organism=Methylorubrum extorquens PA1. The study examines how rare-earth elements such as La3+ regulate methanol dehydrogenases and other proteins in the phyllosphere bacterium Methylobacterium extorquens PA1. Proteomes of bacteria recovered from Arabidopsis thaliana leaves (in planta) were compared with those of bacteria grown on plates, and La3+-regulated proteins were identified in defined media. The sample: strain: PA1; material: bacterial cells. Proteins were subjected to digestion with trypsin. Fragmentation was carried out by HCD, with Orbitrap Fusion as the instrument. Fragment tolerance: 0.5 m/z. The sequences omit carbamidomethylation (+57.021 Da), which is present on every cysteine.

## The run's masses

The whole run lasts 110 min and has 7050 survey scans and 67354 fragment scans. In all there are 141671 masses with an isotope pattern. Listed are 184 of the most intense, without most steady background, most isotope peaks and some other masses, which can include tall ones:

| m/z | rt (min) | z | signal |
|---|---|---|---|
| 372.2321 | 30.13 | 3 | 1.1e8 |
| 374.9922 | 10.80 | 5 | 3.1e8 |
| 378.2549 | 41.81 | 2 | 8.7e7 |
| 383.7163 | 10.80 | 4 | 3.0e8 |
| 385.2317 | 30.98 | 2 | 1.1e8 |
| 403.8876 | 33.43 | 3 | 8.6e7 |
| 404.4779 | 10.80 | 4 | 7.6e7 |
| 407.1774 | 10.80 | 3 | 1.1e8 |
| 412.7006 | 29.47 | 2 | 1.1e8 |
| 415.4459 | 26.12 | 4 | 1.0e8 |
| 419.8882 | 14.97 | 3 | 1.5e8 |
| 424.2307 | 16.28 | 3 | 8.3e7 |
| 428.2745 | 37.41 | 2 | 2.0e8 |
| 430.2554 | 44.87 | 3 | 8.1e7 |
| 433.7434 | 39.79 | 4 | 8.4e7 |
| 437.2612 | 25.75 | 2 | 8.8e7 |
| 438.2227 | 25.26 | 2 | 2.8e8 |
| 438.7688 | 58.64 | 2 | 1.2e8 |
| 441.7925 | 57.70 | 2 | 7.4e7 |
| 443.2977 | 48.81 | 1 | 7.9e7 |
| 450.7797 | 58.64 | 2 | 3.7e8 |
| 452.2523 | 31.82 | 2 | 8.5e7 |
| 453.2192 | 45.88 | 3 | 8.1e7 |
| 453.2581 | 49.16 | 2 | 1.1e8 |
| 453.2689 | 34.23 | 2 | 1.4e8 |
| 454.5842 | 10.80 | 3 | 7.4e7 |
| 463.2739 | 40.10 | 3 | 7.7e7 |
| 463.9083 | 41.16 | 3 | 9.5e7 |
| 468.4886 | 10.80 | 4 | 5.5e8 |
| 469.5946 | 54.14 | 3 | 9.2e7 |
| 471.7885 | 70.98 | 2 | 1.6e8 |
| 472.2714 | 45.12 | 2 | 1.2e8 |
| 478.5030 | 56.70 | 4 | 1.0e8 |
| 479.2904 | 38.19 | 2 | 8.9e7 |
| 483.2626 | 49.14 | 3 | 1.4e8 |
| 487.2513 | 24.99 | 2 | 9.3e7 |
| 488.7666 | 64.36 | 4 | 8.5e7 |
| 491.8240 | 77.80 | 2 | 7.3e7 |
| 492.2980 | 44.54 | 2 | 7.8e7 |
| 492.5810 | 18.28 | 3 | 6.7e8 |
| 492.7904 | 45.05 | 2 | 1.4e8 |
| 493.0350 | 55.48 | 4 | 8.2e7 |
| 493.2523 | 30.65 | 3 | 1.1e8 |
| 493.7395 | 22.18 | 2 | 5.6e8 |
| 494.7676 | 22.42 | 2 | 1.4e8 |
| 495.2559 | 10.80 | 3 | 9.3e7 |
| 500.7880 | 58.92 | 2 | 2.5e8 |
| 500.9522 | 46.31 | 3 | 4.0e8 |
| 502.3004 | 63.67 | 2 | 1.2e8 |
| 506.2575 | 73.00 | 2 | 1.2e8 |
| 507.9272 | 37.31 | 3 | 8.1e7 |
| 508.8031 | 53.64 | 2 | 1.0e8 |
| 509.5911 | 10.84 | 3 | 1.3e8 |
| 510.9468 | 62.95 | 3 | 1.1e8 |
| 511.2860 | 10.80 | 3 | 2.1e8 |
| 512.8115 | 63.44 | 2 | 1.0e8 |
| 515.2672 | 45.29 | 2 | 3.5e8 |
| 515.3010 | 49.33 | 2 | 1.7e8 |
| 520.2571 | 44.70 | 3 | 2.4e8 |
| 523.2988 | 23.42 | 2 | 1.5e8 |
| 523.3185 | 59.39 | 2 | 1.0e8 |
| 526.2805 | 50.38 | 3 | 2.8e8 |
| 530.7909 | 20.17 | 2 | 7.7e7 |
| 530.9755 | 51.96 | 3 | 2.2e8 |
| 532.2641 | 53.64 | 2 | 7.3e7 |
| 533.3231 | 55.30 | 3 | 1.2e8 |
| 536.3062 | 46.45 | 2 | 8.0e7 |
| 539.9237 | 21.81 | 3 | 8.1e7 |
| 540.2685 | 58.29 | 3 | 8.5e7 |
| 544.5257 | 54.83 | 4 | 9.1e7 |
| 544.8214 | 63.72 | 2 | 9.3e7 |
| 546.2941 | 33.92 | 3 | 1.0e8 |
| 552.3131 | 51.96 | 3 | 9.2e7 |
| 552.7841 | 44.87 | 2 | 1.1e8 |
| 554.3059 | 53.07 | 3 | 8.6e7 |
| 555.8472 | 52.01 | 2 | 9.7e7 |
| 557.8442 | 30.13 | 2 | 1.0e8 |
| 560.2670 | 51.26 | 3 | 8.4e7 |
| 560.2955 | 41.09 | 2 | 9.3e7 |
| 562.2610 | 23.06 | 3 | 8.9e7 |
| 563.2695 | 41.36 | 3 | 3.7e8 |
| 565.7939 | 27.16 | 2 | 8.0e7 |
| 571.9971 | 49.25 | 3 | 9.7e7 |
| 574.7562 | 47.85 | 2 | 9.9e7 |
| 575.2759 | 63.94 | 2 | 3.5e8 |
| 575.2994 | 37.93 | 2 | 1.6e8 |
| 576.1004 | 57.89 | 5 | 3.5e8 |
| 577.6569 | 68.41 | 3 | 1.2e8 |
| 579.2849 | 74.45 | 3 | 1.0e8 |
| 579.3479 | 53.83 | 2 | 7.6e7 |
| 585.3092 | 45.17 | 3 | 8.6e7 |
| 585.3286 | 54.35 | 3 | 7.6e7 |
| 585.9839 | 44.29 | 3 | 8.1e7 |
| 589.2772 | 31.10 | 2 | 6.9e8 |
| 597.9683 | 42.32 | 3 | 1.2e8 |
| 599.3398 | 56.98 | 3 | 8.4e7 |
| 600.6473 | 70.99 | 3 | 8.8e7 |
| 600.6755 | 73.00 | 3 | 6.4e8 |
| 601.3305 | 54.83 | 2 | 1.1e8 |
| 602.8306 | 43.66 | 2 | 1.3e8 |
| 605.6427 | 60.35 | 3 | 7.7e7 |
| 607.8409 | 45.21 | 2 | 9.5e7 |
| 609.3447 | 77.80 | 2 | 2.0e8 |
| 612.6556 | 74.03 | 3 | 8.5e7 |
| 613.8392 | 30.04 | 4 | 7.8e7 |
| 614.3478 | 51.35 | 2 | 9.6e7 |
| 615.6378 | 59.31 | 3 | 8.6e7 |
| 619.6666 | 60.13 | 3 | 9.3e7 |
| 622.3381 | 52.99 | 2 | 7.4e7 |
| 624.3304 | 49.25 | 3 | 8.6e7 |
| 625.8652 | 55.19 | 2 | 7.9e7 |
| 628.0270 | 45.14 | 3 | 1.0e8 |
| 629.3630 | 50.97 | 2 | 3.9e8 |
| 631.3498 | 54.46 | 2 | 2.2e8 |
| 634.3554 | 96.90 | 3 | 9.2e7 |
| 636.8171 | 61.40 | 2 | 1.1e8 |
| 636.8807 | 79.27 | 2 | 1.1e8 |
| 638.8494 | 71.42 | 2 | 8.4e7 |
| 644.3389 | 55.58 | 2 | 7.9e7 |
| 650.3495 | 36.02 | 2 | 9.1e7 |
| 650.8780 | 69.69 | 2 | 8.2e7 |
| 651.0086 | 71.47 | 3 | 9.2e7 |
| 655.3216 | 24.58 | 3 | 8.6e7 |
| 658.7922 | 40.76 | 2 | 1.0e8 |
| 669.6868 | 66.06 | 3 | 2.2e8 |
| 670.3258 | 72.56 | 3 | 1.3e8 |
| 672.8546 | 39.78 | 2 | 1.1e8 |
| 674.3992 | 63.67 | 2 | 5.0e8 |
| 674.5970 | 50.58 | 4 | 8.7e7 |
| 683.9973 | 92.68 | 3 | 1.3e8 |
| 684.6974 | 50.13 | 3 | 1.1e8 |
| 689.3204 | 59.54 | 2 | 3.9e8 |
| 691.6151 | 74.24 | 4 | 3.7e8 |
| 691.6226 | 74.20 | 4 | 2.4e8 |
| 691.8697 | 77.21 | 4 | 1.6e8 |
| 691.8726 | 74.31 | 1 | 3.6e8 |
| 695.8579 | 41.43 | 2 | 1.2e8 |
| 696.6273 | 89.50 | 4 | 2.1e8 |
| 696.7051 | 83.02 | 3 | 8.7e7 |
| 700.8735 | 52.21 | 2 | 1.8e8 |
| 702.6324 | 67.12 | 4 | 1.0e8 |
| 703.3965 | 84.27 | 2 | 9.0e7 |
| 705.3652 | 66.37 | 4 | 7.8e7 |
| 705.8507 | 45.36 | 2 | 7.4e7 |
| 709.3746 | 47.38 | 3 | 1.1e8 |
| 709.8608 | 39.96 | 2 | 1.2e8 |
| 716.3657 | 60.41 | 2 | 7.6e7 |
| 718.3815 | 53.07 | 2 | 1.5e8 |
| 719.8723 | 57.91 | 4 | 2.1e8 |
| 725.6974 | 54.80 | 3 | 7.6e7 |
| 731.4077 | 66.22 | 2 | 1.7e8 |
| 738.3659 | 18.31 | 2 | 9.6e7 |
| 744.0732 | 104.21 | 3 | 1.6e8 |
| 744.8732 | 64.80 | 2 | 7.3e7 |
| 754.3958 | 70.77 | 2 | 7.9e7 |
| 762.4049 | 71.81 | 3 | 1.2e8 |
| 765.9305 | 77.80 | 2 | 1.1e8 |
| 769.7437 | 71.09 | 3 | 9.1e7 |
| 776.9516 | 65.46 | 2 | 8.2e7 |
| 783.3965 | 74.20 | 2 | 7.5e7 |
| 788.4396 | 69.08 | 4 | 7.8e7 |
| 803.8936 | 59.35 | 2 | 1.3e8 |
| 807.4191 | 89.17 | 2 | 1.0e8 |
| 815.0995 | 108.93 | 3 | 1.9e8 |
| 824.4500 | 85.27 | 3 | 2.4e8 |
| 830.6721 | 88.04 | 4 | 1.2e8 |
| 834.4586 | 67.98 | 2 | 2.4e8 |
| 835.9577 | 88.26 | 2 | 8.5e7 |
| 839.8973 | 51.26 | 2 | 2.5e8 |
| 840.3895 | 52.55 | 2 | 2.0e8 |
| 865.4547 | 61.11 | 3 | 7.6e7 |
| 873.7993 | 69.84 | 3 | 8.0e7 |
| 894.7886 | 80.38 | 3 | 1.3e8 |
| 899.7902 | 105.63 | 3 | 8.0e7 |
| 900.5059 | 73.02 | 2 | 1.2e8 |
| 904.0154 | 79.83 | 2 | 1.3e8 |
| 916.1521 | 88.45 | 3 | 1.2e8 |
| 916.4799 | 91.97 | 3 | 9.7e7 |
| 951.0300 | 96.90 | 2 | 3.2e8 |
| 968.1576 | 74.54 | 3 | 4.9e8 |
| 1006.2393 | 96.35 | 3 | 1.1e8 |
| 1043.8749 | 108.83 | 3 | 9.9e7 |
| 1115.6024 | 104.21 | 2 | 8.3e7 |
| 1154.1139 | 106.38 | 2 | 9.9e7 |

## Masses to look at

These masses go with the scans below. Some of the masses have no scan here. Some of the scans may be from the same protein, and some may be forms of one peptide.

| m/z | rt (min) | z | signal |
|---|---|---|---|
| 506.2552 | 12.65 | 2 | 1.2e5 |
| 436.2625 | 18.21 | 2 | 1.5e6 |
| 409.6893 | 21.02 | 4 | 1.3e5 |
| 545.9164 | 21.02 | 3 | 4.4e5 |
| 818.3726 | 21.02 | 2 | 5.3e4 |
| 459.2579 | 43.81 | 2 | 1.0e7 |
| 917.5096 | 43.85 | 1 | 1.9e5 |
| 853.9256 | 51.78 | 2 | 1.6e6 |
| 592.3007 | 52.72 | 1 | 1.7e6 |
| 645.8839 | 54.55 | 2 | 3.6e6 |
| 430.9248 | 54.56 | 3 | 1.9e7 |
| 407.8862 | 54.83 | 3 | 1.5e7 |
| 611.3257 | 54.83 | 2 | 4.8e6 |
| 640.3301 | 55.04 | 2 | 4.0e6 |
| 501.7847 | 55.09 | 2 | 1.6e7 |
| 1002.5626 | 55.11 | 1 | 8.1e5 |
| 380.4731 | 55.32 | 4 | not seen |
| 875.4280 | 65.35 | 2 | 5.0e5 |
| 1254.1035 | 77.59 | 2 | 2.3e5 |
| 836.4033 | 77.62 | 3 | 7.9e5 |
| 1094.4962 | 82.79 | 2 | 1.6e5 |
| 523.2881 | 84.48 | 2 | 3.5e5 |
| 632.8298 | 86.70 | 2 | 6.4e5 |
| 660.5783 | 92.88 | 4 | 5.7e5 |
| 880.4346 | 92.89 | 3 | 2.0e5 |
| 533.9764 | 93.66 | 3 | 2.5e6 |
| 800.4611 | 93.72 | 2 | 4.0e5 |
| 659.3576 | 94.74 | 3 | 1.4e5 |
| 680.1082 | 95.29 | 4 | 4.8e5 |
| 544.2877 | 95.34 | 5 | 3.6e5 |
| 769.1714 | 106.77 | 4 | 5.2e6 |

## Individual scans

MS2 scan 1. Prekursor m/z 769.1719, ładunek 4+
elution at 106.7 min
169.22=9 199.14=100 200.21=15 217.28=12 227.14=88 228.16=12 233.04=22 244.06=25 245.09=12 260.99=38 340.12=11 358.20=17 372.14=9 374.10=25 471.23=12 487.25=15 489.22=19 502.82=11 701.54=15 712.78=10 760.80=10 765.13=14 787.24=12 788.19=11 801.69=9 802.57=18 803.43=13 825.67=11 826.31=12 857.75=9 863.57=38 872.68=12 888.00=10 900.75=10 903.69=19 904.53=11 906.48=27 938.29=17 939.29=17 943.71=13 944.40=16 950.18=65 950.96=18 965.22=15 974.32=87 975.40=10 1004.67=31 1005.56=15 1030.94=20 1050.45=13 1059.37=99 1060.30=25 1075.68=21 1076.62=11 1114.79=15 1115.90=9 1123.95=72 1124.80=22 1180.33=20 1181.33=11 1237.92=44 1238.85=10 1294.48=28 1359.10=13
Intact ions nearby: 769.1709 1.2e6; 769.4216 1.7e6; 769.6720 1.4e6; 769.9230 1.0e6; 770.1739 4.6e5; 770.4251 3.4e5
Fragment assignments:
* 199.14 = a2
* 1059.37 = y20++
* 227.14 = b2
* 974.32 = y18++
* 1123.95 = y21++
* 950.18 = y26+++
* 1237.92 = y23++
* 863.57 = y24+++
* 1004.67 = y9
* 1294.48 = y24++
* 906.48 = y25+++
* 244.06 = y2
* 1075.68 = y10
* 1180.33 = y22++
* 1030.94 = y19++
* 903.69 = y8
* 802.57 = y7
* 358.20 = b3
* 1005.56 = y9 13C
* 487.25 = b4
* 701.54 = y6
* 765.13 = p-H2O++++
* 1359.10 = y25++
* 943.71 = b17++
* 825.67 = y23+++
* 502.82 = y9++
* 904.53 = y8 13C
* 1076.62 = y10 13C
* 888.00 = y16++
* 372.14 = y3
Proposed sequence: ILMELDLEGIATSLKEEIATTTSELKPK (99%)
Protein: DNA-directed RNA polymerase subunit beta' (rpoC, A9W8N9, Methylorubrum extorquens)

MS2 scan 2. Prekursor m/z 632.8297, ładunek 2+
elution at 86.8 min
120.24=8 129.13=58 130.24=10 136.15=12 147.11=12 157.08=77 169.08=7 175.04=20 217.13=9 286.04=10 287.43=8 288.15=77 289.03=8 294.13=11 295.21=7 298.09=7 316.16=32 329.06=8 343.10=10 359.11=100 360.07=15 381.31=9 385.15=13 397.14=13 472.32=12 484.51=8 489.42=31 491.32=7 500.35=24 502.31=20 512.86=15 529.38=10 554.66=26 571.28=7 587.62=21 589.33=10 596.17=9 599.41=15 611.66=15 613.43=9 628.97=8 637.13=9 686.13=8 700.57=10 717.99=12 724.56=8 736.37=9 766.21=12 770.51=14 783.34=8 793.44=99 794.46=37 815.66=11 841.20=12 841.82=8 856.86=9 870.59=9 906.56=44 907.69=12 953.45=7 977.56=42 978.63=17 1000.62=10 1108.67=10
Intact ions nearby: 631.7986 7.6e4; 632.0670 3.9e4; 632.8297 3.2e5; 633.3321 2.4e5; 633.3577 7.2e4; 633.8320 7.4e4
Fragment assignments:
* 359.11 = b3
* 793.44 = y7
* 157.08 = b1
* 288.15 = b2
* 129.13 = a1
* 906.56 = y8
* 977.56 = y9
* 794.46 = y7 13C
* 489.42 = y9++
* 502.31 = y4
* 978.63 = y9 13C
* 360.07 = b3 13C
* 472.32 = b4
* 907.69 = y8 13C
* 147.11 = y1
* 294.13 = y2
* 529.38 = b5
* 589.33 = y5
* 1108.67 = y10
* 736.37 = y6
* 120.24 = imm(F)
* 571.28 = y5-H2O
* 953.45 = b9-H2O
Proposed sequence: [Carbamyl]-IMALGFSHAFK (90%)
Protein: DNA-directed RNA polymerase subunit beta' (rpoC, A9W8N9, Methylorubrum extorquens)

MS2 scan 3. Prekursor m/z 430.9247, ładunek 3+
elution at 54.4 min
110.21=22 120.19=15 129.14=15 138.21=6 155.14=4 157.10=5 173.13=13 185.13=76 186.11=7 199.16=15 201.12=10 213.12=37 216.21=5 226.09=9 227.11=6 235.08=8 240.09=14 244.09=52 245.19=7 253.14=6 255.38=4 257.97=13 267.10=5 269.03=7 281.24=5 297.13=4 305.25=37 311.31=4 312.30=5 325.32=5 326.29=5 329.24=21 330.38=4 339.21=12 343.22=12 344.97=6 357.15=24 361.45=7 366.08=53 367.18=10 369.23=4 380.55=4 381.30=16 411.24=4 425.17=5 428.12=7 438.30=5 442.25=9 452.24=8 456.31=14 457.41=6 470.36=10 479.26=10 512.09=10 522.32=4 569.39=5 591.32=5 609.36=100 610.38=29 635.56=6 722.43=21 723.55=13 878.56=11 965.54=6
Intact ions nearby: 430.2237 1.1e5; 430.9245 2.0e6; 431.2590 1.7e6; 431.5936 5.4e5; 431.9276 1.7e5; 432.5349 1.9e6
Fragment assignments:
* 609.36 = y5
* 185.13 = a2
* 244.09 = y2
* 213.12 = b2
* 305.25 = y5++
* 610.38 = y5 13C
* 110.21 = imm(H)
* 722.43 = y6
* 381.30 = y3
* 129.14 = y1-H2O
* 878.56 = y8
* 470.36 = b5
* 226.09 = y2-H2O
* 452.24 = b5-H2O
* 965.54 = y9
* 326.29 = b3
* 591.32 = y5-H2O
* 569.39 = b6
* 411.24 = y7++
Proposed sequence: VILSGVLPMHPK (99%)
Protein: DNA-directed RNA polymerase subunit beta' (rpoC, A9W8N9, Methylorubrum extorquens)

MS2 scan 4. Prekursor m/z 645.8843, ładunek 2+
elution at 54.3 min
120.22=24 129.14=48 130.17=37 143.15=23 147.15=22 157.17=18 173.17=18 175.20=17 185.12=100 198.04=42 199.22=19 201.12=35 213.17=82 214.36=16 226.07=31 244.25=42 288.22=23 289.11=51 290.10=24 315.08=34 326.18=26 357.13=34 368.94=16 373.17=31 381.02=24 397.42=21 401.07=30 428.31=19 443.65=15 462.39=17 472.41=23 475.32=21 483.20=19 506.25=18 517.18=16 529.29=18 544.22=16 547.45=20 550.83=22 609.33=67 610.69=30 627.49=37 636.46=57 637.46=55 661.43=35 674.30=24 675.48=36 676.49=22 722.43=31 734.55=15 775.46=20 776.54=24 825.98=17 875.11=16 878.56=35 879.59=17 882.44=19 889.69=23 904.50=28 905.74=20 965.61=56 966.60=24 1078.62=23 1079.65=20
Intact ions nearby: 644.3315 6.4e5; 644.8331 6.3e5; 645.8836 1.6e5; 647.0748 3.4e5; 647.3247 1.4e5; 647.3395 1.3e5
Same neutral mass as scan 3, at another charge and at about the same time. Recurring here: scan 3's b2, b3, y2, y5, y6, y8 and y9.
Fragment assignments:
* 185.12 = a2
* 213.17 = b2
* 609.33 = y5
* 965.61 = y9
* 129.14 = y1-H2O
* 244.25 = y2
* 878.56 = y8
* 722.43 = y6
* 326.18 = b3
* 966.60 = y9 13C
* 1078.62 = y10
* 147.15 = y1
* 483.20 = y9++
* 879.59 = y8 13C
Proposed sequence: VILSGVLPMHPK (99%)
Protein: DNA-directed RNA polymerase subunit beta' (rpoC, A9W8N9, Methylorubrum extorquens)

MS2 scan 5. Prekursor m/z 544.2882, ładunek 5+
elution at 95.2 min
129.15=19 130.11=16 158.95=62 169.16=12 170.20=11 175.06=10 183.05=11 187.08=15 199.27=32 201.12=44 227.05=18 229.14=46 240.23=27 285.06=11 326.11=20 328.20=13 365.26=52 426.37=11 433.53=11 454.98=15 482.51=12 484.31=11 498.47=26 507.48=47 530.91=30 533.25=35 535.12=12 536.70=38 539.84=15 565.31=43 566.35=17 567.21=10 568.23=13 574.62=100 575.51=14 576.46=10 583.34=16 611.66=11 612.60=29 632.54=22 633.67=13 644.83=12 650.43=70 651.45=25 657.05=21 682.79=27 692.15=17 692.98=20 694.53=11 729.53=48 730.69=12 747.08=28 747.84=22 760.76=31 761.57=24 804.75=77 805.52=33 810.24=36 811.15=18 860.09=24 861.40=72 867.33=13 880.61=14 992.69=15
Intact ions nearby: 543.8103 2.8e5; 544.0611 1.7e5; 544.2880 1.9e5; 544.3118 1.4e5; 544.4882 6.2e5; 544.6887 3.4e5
Fragment assignments:
* 574.62 = y14+++
* 804.75 = y13++
* 861.40 = y14++
* 650.43 = y16+++
* 158.95 = imm(W)
* 365.26 = y6++
* 729.53 = y6
* 565.31 = b5-H2O
* 536.70 = y13+++
* 533.25 = y4
* 747.08 = y12++
* 682.79 = y11++
* 498.47 = y8++ or y12+++
* 632.54 = y5
* 566.35 = b5-H2O 13C
* 583.34 = b5
* 867.33 = b7-NH3
* 730.69 = y6 13C
* 484.31 = b4
* 175.06 = y1
Proposed sequence: EKPEVWDILDEVIREHPVMLNR (99%)
Protein: DNA-directed RNA polymerase subunit beta' (rpoC, A9W8N9, Methylorubrum extorquens)

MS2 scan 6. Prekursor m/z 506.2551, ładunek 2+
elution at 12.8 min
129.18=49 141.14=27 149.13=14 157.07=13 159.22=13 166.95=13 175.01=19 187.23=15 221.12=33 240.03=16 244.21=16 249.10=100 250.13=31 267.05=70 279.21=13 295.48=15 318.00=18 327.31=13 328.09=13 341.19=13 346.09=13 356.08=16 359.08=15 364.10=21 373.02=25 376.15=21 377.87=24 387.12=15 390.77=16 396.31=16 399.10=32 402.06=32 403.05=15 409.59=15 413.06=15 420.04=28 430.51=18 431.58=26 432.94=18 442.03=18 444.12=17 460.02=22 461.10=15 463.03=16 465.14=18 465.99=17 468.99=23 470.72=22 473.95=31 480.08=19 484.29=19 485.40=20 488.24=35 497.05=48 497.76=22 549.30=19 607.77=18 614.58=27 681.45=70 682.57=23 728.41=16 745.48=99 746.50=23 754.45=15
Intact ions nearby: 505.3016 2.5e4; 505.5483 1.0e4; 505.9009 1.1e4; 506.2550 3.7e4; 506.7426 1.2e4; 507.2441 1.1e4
Fragment assignments:
* 249.10 = b2-H2O
* 745.48 = y6
* 267.05 = b2
* 497.05 = p-H2O++
* 402.06 = y3
* 746.50 = y6 13C
* 364.10 = b3
* 549.30 = y4
* 175.01 = y1
* 463.03 = b4
* 157.07 = y1-H2O
* 346.09 = b3-H2O
Proposed sequence: EHPVM[Oxidation]LNR (98%)
Protein: DNA-directed RNA polymerase subunit beta' (rpoC, A9W8N9, Methylorubrum extorquens)

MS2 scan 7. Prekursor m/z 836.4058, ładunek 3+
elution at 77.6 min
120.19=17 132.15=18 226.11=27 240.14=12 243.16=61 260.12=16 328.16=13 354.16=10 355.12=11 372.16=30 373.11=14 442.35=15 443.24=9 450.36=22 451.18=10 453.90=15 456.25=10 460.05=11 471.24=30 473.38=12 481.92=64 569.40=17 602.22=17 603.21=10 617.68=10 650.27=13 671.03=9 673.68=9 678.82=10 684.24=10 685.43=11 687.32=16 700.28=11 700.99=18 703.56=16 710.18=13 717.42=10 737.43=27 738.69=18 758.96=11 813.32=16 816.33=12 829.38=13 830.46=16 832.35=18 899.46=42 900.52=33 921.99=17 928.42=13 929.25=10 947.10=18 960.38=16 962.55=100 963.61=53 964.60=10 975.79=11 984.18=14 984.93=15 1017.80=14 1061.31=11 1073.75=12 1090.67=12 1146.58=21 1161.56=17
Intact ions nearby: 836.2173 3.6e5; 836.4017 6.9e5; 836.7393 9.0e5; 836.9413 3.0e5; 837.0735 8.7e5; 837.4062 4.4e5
Fragment assignments:
* 962.55 = y8
* 481.92 = y8++
* 243.16 = b2
* 963.61 = y8 13C
* 471.24 = b4
* 372.16 = b3
* 226.11 = b2-NH3
* 737.43 = y6
* 1161.56 = y10
* 120.19 = imm(F)
* 602.22 = b5
* 830.46 = p-H2O+++
* 260.12 = y2
* 829.38 = b7
* 650.27 = y5
* 355.12 = b3-NH3
* 354.16 = b3-H2O
Proposed sequence: NQEVMNLFNQQAQPQSFDQIK (99%)
Protein: DNA-directed RNA polymerase subunit beta' (rpoC, A9W8N9, Methylorubrum extorquens)

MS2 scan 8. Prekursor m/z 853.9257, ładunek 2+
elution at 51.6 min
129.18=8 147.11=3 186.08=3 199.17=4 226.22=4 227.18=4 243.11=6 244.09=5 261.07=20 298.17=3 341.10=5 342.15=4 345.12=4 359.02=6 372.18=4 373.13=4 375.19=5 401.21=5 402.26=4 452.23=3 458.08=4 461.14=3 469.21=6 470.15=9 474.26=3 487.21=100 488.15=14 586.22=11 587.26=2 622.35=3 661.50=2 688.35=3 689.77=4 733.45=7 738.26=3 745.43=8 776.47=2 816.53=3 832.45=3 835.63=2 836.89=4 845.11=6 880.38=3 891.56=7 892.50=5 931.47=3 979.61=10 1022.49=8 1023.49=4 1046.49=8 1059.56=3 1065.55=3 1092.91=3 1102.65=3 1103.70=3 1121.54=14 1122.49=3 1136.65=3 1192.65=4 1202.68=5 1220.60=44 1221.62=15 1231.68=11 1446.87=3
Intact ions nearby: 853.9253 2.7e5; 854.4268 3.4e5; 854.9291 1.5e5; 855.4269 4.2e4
Fragment assignments:
* 487.21 = y4
* 1220.60 = b12
* 261.07 = y2
* 1221.62 = b12 13C
* 488.15 = y4 13C
* 1121.54 = b11
* 586.22 = y5
* 1231.68 = y11
* 470.15 = y4-NH3
* 129.18 = b2 or y1-H2O
* 1046.49 = y9
* 1022.49 = b10
* 733.45 = y13++
* 891.56 = b9
* 243.11 = y2-H2O
* 845.11 = p-H2O++
* 469.21 = y4-H2O
* 892.50 = b9 13C
* 1202.68 = b12-H2O
* 372.18 = y3-H2O
* 1192.65 = a12
* 1023.49 = b10 13C
* 1446.87 = b14
* 816.53 = y7
* 1122.49 = b11 13C
* 931.47 = y8
* 147.11 = y1
* 661.50 = b7
* 776.47 = b8
* 587.26 = y5 13C
Proposed sequence: AGISFGKDDMVVPENK (99%)
Protein: DNA-directed RNA polymerase subunit beta' (rpoC, A9W8N9, Methylorubrum extorquens)

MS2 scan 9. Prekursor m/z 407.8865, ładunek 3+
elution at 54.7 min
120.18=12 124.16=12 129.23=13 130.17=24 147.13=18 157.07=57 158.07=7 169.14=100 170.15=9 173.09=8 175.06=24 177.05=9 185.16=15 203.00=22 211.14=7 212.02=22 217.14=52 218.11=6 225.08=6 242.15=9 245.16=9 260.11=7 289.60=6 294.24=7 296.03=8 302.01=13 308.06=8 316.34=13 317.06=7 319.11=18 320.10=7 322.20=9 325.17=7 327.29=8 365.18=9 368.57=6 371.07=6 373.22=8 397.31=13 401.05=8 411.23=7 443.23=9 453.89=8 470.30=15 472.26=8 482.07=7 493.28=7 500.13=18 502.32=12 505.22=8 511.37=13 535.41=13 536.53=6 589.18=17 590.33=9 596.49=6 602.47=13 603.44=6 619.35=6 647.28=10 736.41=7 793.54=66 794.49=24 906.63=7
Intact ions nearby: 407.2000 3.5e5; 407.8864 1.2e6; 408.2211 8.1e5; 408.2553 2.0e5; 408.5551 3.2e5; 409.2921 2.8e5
Relative to scan 2, this peptide measures about 43.01 Da lighter. Recurring here: that scan's y1, y2, y4, y5, y6, y7 and y8. Moved by the same mass: that scan's b2 to 245.16, b3 to 316.34.
Fragment assignments:
* 793.54 = y7
* 217.14 = a2
* 130.17 = y1-NH3
* 794.49 = y7 13C
* 147.13 = y1
* 589.18 = y5
* 397.31 = y7++
* 129.23 = y1-H2O
* 316.34 = b3
* 120.18 = imm(F)
* 502.32 = y4
* 365.18 = y3
* 245.16 = b2
* 590.33 = y5 13C
* 453.89 = y8++
* 736.41 = y6
* 294.24 = y2
* 906.63 = y8
* 411.23 = b4-H2O
Proposed sequence: IMALGFSHAFK (99%)
Protein: DNA-directed RNA polymerase subunit beta' (rpoC, A9W8N9, Methylorubrum extorquens)

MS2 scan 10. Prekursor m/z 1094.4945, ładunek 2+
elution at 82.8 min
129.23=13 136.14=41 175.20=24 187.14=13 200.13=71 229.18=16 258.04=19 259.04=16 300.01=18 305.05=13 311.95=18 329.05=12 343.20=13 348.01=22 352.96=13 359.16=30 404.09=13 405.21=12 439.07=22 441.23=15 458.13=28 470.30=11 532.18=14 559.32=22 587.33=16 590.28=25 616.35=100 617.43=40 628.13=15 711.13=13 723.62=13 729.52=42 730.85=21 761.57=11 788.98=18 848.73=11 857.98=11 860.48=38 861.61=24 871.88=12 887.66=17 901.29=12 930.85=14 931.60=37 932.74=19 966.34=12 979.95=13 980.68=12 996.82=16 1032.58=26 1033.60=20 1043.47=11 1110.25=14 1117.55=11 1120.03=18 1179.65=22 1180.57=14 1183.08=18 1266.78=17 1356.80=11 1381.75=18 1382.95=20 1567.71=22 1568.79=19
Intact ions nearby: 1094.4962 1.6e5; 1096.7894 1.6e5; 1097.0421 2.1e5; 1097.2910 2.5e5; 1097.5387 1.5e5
Fragment assignments:
* 616.35 = y6
* 200.13 = b2
* 729.52 = y7
* 136.14 = imm(Y)
* 617.43 = y6 13C
* 860.48 = y8
* 931.60 = y9
* 359.16 = y3
* 458.13 = b4
* 1032.58 = y10
* 590.28 = y11++
* 175.20 = y1
* 861.61 = y8 13C
* 1567.71 = y15
* 1179.65 = y11
* 559.32 = y5
* 1033.60 = y10 13C
* 932.74 = y9 13C
* 1568.79 = y15 13C
* 1381.75 = y13
* 1266.78 = y12
* 441.23 = b4-NH3
* 1180.57 = y11 13C
* 329.05 = b3
* 470.30 = y4-H2O
Proposed sequence: AQEEYGEDSFTAMIGAEAIR (99%)
Protein: DNA-directed RNA polymerase subunit beta' (rpoC, A9W8N9, Methylorubrum extorquens)

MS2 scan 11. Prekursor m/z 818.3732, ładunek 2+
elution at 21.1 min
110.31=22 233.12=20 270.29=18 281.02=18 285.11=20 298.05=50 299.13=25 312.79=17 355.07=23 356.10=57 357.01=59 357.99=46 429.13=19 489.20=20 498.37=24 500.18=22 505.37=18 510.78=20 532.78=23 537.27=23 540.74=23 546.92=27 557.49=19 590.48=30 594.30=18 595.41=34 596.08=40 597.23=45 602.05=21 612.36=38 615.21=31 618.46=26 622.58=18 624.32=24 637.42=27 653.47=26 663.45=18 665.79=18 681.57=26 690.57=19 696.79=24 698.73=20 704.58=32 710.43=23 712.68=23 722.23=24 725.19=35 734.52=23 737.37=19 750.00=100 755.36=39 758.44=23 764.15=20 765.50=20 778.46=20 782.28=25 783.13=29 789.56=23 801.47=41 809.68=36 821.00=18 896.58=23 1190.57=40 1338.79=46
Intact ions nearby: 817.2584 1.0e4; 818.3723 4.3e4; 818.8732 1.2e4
Fragment assignments:
* 750.00 = y12++
* 298.05 = b2
* 1338.79 = y11
* 597.23 = y4
* 809.68 = p-H2O++
* 710.43 = y5
* 355.07 = b3
* 896.58 = y7
* 594.30 = b5-NH3
* 270.29 = a2
Proposed sequence: HCGQKESVIFCDR (98%)
Protein: DNA-directed RNA polymerase subunit beta' (rpoC, A9W8N9, Methylorubrum extorquens)

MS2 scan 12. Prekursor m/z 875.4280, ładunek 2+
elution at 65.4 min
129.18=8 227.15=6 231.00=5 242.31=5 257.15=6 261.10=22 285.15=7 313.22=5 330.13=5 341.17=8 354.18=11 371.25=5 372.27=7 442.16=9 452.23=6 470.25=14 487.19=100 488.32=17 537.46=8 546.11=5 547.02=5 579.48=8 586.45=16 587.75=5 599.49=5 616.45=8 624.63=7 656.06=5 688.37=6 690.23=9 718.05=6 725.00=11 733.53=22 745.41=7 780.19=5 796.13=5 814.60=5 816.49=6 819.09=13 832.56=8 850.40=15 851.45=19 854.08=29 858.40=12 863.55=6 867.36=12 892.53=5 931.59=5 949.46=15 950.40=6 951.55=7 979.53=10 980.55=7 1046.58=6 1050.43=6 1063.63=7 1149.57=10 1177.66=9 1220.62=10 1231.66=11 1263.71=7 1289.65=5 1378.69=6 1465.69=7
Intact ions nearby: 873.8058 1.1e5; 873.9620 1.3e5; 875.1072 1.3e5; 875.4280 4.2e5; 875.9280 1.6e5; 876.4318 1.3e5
Against scan 8, the neutral mass is about 43.00 Da heavier. Shared peaks include scan 8's y2, y4, y5, y7, y8, y9, y11 and y13++. Moved by the same mass: scan 8's b12 to 1263.71.
Fragment assignments:
* 487.19 = y4
* 261.10 = y2
* 733.53 = y13++
* 488.32 = y4 13C
* 586.45 = y5
* 470.25 = y4-NH3
* 867.36 = p-NH3++
* 1231.66 = y11
* 354.18 = b4-H2O
* 690.23 = y12++
* 129.18 = y1-H2O
* 616.45 = y11++
* 1263.71 = b12
* 1465.69 = y13
* 285.15 = b3
* 816.49 = y7
* 257.15 = a3
* 1046.58 = y9
* 1378.69 = y12
* 931.59 = y8
* 587.75 = y10++
Proposed sequence: [Carbamyl]-AGISFGKDDMVVPENK (85%)
Protein: DNA-directed RNA polymerase subunit beta' (rpoC, A9W8N9, Methylorubrum extorquens)

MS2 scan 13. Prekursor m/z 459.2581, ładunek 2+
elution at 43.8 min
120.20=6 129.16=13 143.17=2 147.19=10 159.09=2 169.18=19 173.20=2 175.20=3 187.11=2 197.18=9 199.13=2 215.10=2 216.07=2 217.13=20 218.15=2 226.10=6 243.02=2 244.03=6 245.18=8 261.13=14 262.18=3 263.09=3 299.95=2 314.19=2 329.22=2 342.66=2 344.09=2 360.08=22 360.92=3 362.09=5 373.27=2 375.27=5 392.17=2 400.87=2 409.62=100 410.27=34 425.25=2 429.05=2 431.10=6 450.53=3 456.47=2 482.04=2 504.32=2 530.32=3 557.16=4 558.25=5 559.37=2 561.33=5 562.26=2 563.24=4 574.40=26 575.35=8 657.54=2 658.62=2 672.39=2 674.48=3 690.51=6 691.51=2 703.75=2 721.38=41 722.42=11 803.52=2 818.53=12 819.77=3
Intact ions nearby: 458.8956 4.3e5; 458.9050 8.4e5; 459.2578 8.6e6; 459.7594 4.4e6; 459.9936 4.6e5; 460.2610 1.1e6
Fragment assignments:
* 409.62 = y7++
* 721.38 = y6
* 574.40 = y5
* 360.08 = y3
* 169.18 = a2
* 261.13 = y2
* 129.16 = y1-H2O
* 818.53 = y7
* 722.42 = y6 13C
* 147.19 = y1
* 197.18 = b2
* 575.35 = y5 13C
* 120.20 = imm(F)
* 558.25 = b5
* 360.92 = y3 13C
* 530.32 = a5
* 559.37 = b5 13C
Proposed sequence: VPFDVVNK (99%)
Protein: DNA-directed RNA polymerase subunit beta' (rpoC, A9W8N9, Methylorubrum extorquens)

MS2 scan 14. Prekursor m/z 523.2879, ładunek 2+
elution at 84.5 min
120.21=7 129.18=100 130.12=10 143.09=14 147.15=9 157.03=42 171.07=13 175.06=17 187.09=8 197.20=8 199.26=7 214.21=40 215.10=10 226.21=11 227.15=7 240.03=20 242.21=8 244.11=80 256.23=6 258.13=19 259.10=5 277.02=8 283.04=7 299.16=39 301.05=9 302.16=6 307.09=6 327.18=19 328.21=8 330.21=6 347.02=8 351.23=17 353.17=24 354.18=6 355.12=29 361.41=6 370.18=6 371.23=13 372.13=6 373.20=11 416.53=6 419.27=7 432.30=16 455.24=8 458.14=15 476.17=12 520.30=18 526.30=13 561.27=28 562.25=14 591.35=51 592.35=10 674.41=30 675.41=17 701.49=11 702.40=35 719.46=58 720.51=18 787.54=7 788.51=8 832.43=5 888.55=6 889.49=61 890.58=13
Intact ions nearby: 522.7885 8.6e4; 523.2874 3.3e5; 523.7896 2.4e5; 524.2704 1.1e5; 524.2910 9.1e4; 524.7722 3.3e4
Fragment assignments:
* 129.18 = a1
* 244.11 = y2
* 889.49 = y8
* 719.46 = y6
* 591.35 = y5
* 157.03 = b1
* 214.21 = b2
* 299.16 = a3
* 355.12 = y3-H2O
* 327.18 = b3
* 520.30 = y4
* 720.51 = y6 13C
* 890.58 = y8 13C
* 526.30 = b5
* 226.21 = y2-H2O
* 373.20 = y3
* 592.35 = y5 13C
* 147.15 = y1
* 455.24 = b4
* 120.21 = imm(F)
* 832.43 = y7
Proposed sequence: [Carbamyl]-LGIQAFEPK (90%)
Protein: DNA-directed RNA polymerase subunit beta' (rpoC, A9W8N9, Methylorubrum extorquens)

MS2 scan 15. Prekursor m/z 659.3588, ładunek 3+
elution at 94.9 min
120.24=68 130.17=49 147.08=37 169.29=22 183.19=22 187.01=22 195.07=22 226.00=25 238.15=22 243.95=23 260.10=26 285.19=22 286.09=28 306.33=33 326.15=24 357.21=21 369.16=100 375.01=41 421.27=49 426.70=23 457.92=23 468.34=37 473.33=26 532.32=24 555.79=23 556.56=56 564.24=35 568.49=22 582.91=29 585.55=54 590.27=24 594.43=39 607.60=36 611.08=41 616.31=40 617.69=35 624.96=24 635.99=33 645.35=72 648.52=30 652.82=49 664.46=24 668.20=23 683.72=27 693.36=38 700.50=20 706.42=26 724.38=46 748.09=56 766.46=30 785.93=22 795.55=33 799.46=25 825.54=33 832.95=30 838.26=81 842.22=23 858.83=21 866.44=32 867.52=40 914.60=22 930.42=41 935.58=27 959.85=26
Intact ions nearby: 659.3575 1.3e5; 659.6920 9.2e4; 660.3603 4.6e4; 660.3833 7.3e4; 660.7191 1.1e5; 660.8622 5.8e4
Fragment assignments:
* 369.16 = b3
* 120.24 = imm(F)
* 748.09 = y13++
* 724.38 = b6
* 147.08 = y1 or a1
* 795.55 = b7
* 825.54 = y6-H2O
* 306.33 = b5++
* 635.99 = b12++
* 866.44 = b8
* 683.72 = y12++ or b13-H2O++
* 260.10 = y2
* 473.33 = b9-H2O++
* 706.42 = y5
* 555.79 = y9++
* 457.92 = y7++
* 914.60 = y7
* 858.83 = b15++
Proposed sequence: [Carbamyl]-MGHIELAAPVAHIWFLK (85%)
Protein: DNA-directed RNA polymerase subunit beta' (rpoC, A9W8N9, Methylorubrum extorquens)

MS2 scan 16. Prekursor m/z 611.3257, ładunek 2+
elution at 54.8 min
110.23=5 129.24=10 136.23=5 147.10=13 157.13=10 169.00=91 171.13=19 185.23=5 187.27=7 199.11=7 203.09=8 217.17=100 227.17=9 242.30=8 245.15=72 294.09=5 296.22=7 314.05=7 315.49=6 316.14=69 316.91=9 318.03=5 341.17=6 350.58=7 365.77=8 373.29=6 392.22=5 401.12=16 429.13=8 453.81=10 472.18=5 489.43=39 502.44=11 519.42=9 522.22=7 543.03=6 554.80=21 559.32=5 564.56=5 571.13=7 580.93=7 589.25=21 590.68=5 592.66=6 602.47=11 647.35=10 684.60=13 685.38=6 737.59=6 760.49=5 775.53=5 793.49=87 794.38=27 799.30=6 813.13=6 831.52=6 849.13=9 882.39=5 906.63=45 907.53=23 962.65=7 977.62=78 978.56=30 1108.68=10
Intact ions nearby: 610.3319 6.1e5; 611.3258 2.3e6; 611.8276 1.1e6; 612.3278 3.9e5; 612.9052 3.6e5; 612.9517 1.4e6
Same neutral mass as scan 9, in a different charge state and at about the same time. The peaks in common include that scan's b3, y1, y2, y4, y5, y7, y8 and y8++.
Fragment assignments:
* 217.17 = a2
* 793.49 = y7
* 977.62 = y9
* 245.15 = b2
* 316.14 = b3
* 906.63 = y8
* 489.43 = y9++
* 978.56 = y9 13C
* 794.38 = y7 13C
* 907.53 = y8 13C
* 589.25 = y5
* 554.80 = y10++
* 147.10 = y1
* 602.47 = p-H2O++
* 502.44 = y4
* 1108.68 = y10
* 129.24 = y1-H2O
* 453.81 = y8++
* 227.17 = b2-H2O
* 294.09 = y2
* 775.53 = y7-H2O
* 110.23 = imm(H)
Proposed sequence: IMALGFSHAFK (99%)
Protein: DNA-directed RNA polymerase subunit beta' (rpoC, A9W8N9, Methylorubrum extorquens)

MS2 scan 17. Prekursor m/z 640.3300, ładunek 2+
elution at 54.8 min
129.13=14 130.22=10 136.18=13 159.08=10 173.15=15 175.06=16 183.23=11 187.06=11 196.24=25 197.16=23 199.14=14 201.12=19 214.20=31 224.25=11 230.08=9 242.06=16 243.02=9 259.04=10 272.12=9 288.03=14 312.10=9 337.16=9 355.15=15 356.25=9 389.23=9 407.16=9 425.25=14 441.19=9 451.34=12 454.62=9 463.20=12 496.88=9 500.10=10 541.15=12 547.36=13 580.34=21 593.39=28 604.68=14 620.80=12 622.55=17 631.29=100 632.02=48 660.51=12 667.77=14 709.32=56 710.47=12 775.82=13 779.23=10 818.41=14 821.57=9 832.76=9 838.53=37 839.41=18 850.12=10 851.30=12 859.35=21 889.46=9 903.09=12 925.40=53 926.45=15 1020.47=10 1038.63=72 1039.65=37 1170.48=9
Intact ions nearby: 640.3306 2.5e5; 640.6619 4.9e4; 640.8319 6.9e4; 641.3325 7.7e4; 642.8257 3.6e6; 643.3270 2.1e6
Fragment assignments:
* 631.29 = p-H2O++
* 1038.63 = y8
* 709.32 = y5
* 925.40 = y7
* 838.53 = y6
* 1039.65 = y8 13C
* 214.20 = a2
* 580.34 = y4
* 839.41 = y6 13C
* 175.06 = y1
* 242.06 = b2
* 355.15 = b3
* 926.45 = y7 13C
* 425.25 = b4-NH3
* 288.03 = y2
* 136.18 = imm(Y)
* 463.20 = y7++
* 710.47 = y5 13C
* 451.34 = y3
* 224.25 = b2-H2O
* 1020.47 = y8-H2O
* 337.16 = b3-H2O
Proposed sequence: QLLSEEEYLR (99%)
Protein: DNA-directed RNA polymerase subunit beta' (rpoC, A9W8N9, Methylorubrum extorquens)

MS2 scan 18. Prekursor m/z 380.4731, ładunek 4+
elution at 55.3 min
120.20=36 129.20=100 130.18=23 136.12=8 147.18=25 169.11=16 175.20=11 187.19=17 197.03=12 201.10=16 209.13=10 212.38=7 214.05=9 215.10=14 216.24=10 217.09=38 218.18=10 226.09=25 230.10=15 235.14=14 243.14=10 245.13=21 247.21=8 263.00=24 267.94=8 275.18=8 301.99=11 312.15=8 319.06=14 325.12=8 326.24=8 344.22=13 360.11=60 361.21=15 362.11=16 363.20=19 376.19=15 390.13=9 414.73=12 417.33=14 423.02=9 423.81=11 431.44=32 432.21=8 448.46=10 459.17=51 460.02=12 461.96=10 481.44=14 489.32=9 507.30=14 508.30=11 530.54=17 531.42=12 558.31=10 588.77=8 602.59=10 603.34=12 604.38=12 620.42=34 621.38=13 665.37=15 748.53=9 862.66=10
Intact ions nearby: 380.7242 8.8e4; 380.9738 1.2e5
Compared with scan 13, this peptide measures about 601.36 Da heavier. The peaks in common include that scan's b2, b5 and y1. Moved by the same mass: that scan's y2 to 862.66 (y7 here).
Fragment assignments:
* 129.20 = y1-H2O
* 459.17 = b4
* 120.20 = imm(F)
* 620.42 = y5
* 431.44 = y7++
* 147.18 = y1
* 169.11 = a2
* 507.30 = y4
* 481.44 = y8++
* 621.38 = y5 13C
* 344.22 = b3
* 603.34 = y5-NH3
* 197.03 = b2
* 460.02 = b4 13C
* 558.31 = b5
* 862.66 = y7
* 489.32 = y4-H2O
* 748.53 = y6
* 275.18 = y2
* 326.24 = b3-H2O
* 588.77 = y10++
Proposed sequence: VPFDVVNKLMTKK (99%)
Protein: DNA-directed RNA polymerase subunit beta' (rpoC, A9W8N9, Methylorubrum extorquens)

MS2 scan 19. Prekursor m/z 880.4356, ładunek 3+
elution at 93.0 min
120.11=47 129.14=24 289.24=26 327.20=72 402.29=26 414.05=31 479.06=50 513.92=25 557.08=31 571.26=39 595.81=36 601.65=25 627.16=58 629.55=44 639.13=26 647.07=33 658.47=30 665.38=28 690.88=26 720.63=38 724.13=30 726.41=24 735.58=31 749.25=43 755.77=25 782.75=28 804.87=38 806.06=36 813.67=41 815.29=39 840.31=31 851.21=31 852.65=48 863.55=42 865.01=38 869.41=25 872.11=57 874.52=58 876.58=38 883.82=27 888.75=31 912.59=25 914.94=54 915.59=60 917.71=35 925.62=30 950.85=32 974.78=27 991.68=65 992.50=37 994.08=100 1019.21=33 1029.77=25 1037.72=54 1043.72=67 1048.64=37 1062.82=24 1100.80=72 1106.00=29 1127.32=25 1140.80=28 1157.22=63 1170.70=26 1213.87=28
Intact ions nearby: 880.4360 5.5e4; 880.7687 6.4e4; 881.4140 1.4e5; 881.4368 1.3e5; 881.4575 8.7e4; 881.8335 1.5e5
Fragment assignments:
* 991.68 = y19++
* 874.52 = p-H2O+++
* 1037.72 = y10
* 852.65 = y8
* 120.11 = imm(F)
* 813.67 = y16++
* 1048.64 = y20++
* 950.85 = b18++
* 735.58 = y14++
* 658.47 = b6
* 1106.00 = y21++
* 289.24 = y3
* 402.29 = y4
* 1170.70 = b11
* 869.41 = b8-NH3
* 129.14 = y1-H2O
* 726.41 = y14-H2O++
Proposed sequence: ADDKNNPMQGVFGDIGQLEHALAAK (90%)
Protein: DNA-directed RNA polymerase subunit beta' (rpoC, A9W8N9, Methylorubrum extorquens)

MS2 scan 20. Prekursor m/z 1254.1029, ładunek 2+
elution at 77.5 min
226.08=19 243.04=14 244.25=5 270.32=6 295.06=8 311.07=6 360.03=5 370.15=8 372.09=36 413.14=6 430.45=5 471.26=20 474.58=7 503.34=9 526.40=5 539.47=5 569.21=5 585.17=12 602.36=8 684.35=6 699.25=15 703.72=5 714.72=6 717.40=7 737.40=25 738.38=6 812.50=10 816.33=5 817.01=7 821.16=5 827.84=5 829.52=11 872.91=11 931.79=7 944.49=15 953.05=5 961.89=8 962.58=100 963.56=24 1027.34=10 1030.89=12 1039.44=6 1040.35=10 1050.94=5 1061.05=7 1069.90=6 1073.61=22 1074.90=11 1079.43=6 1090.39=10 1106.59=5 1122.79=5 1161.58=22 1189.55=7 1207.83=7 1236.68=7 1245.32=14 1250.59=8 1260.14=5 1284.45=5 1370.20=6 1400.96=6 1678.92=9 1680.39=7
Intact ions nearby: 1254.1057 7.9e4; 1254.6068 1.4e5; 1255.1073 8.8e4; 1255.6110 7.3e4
Same neutral mass as scan 7, at another charge and at about the same time. The peaks in common include that scan's b2, b3, b4, b5, b7, y6, y8 and y10.
Fragment assignments:
* 962.58 = y8
* 372.09 = b3
* 737.40 = y6
* 963.56 = y8 13C
* 1161.58 = y10
* 1073.61 = b9-NH3 or y9-NH3
* 471.26 = b4
* 226.08 = b2-NH3
* 699.25 = b6-NH3
* 944.49 = y8-H2O or y16-H2O++
* 1245.32 = p-H2O++
* 243.04 = b2
* 585.17 = b5-NH3
* 829.52 = b7
* 1090.39 = b9 or y9
* 812.50 = b7-NH3
* 503.34 = y4
* 1678.92 = y14
* 370.15 = y3-H2O
* 602.36 = b5
* 738.38 = y6 13C
Proposed sequence: NQEVMNLFNQQAQPQSFDQIK (99%)
Protein: DNA-directed RNA polymerase subunit beta' (rpoC, A9W8N9, Methylorubrum extorquens)

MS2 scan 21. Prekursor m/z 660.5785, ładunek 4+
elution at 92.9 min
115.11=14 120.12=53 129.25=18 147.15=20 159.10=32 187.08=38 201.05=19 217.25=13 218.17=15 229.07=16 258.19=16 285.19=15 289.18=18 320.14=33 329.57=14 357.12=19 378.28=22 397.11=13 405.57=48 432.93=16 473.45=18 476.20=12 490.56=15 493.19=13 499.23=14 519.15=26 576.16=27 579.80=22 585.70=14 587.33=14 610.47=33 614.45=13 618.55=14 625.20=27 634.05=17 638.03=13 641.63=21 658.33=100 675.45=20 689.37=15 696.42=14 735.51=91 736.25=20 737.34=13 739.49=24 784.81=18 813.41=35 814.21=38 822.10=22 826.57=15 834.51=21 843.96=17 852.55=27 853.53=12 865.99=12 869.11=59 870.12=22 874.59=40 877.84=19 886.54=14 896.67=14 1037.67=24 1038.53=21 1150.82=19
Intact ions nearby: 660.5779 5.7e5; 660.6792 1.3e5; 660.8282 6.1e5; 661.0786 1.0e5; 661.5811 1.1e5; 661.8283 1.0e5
Same neutral mass as scan 19, at another charge and at about the same time. The peaks in common include scan 19's b6, y3, y8, y10, y14++ and y16++.
Fragment assignments:
* 658.33 = b6
* 735.51 = y14++
* 120.12 = imm(F)
* 187.08 = b2
* 813.41 = y16++
* 610.47 = y6
* 159.10 = a2
* 852.55 = y8
* 739.49 = y7
* 1037.67 = y10
* 378.28 = b7++
* 834.51 = y8-H2O
* 147.15 = y1
* 877.84 = y17++
* 1150.82 = y11
* 289.18 = y3
* 473.45 = y5
* 218.17 = y2
* 585.70 = y17+++ or b11++
* 853.53 = y8 13C
Proposed sequence: ADDKNNPMQGVFGDIGQLEHALAAK (99%)
Protein: DNA-directed RNA polymerase subunit beta' (rpoC, A9W8N9, Methylorubrum extorquens)

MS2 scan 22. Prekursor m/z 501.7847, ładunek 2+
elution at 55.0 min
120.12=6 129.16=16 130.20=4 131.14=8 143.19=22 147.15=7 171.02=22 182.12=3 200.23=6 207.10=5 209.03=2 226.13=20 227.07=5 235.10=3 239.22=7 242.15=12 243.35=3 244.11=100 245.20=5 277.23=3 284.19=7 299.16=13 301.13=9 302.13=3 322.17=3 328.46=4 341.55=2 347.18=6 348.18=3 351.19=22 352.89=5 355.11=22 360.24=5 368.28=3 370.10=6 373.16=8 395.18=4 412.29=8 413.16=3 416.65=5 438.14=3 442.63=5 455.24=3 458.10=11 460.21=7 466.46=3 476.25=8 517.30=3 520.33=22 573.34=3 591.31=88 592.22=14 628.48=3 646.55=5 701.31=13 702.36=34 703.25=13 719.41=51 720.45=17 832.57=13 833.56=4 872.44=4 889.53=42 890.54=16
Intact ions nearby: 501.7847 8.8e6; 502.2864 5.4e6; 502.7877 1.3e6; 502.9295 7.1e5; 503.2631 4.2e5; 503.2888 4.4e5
Against scan 14, the neutral mass is about 43.01 Da lighter. Recurring here: that scan's y1, y2, y3, y4, y5, y6, y7 and y8. Moved by the same mass: scan 14's b2 to 171.02, b3 to 284.19, b4 to 412.29.
Fragment assignments:
* 244.11 = y2
* 591.31 = y5
* 719.41 = y6
* 889.53 = y8
* 702.36 = y6-NH3
* 351.19 = y6-H2O++
* 520.33 = y4
* 171.02 = b2
* 143.19 = a2
* 226.13 = y2-H2O
* 720.45 = y6 13C
* 890.54 = y8 13C
* 129.16 = y1-H2O
* 592.22 = y5 13C
* 703.25 = y6-NH3 13C
* 701.31 = y6-H2O
* 832.57 = y7
* 412.29 = b4
* 373.16 = y3
* 147.15 = y1
* 284.19 = b3
* 120.12 = imm(F)
* 360.24 = y6++
* 395.18 = b4-NH3
* 872.44 = y8-NH3
* 833.56 = y7 13C
* 413.16 = b4 13C
* 573.34 = y5-H2O
Proposed sequence: LGIQAFEPK (99%)
Protein: DNA-directed RNA polymerase subunit beta' (rpoC, A9W8N9, Methylorubrum extorquens)

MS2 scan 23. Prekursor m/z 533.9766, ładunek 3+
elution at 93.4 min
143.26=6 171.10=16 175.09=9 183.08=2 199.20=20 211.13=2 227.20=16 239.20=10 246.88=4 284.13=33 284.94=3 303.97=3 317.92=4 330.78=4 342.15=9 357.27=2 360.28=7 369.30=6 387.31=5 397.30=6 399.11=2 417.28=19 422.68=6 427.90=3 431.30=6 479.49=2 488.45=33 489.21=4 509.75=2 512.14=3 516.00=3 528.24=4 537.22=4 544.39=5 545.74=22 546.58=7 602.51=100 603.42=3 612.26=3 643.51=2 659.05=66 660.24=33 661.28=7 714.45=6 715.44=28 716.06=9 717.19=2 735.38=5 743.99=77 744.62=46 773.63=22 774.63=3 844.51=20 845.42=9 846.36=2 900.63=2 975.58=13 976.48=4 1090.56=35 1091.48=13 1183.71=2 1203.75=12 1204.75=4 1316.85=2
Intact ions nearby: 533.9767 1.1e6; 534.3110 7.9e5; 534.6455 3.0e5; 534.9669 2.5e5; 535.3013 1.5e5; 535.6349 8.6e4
Fragment assignments:
* 602.51 = y10++
* 743.99 = y13++
* 659.05 = y11++
* 1090.56 = y9
* 284.13 = b3
* 488.45 = y8++
* 715.44 = y12++
* 545.74 = y9++
* 773.63 = y6
* 844.51 = y7
* 199.20 = b4++
* 417.28 = y3
* 171.10 = b2
* 975.58 = y8
* 1091.48 = y9 13C
* 1203.75 = y10
* 845.42 = y7 13C
* 175.09 = y1
* 369.30 = a4
* 422.68 = y7++
* 397.30 = b4
* 387.31 = y6++
* 976.48 = y8 13C
* 1204.75 = y10 13C
* 330.78 = y5++
* 774.63 = y6 13C
* 1316.85 = y11
* 1183.71 = b11
Proposed sequence: IGLLLDMALKDLER (99%)
Protein: DNA-directed RNA polymerase subunit beta' (rpoC, A9W8N9, Methylorubrum extorquens)

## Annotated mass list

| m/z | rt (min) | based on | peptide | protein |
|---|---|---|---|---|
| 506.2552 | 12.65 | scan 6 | EHPVM[Oxidation]LNR | rpoC |
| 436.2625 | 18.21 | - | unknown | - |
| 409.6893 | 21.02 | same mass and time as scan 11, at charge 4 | HCGQKESVIFCDR | rpoC |
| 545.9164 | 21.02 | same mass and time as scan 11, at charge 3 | HCGQKESVIFCDR | rpoC |
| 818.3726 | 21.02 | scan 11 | HCGQKESVIFCDR | rpoC |
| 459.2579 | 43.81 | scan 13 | VPFDVVNK | rpoC |
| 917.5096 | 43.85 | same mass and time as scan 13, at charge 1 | VPFDVVNK | rpoC |
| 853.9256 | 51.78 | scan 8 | AGISFGKDDMVVPENK | rpoC |
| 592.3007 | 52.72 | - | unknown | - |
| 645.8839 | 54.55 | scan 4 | VILSGVLPMHPK | rpoC |
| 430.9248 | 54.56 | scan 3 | VILSGVLPMHPK | rpoC |
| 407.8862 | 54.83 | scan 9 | IMALGFSHAFK | rpoC |
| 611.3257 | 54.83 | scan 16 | IMALGFSHAFK | rpoC |
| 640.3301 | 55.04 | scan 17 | QLLSEEEYLR | rpoC |
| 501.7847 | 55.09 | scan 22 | LGIQAFEPK | rpoC |
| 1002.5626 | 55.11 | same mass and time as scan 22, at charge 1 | LGIQAFEPK | rpoC |
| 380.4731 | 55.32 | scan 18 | VPFDVVNKLMTKK | rpoC |
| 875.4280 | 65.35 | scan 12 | [Carbamyl]-AGISFGKDDMVVPENK | rpoC |
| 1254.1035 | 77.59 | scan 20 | NQEVMNLFNQQAQPQSFDQIK | rpoC |
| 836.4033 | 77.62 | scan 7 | NQEVMNLFNQQAQPQSFDQIK | rpoC |
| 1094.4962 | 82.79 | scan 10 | AQEEYGEDSFTAMIGAEAIR | rpoC |
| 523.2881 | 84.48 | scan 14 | [Carbamyl]-LGIQAFEPK | rpoC |
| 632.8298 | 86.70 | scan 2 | [Carbamyl]-IMALGFSHAFK | rpoC |
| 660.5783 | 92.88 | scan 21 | ADDKNNPMQGVFGDIGQLEHALAAK | rpoC |
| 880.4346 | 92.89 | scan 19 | ADDKNNPMQGVFGDIGQLEHALAAK | rpoC |
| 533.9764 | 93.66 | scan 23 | IGLLLDMALKDLER | rpoC |
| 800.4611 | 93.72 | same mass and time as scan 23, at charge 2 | IGLLLDMALKDLER | rpoC |
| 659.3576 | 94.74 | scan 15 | [Carbamyl]-MGHIELAAPVAHIWFLK | rpoC |
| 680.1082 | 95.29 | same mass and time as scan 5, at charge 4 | EKPEVWDILDEVIREHPVMLNR | rpoC |
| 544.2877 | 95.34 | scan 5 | EKPEVWDILDEVIREHPVMLNR | rpoC |
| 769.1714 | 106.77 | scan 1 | ILMELDLEGIATSLKEEIATTTSELKPK | rpoC |

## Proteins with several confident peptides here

- Scans 1, 2, 3, 4, 5, 6, 7, 8, 9, 10, 11, 12, 13, 14, 15, 16, 17, 18, 19, 20, 21, 22 and 23: 16 peptides of DNA-directed RNA polymerase subunit beta' (rpoC, A9W8N9, Methylorubrum extorquens). These scans cover residues 2-22, 103-119, 125-138, 159-188, 190-217, 406-427, 434-442, 528-552, 585-609 and 621-660 of its 1405 residues.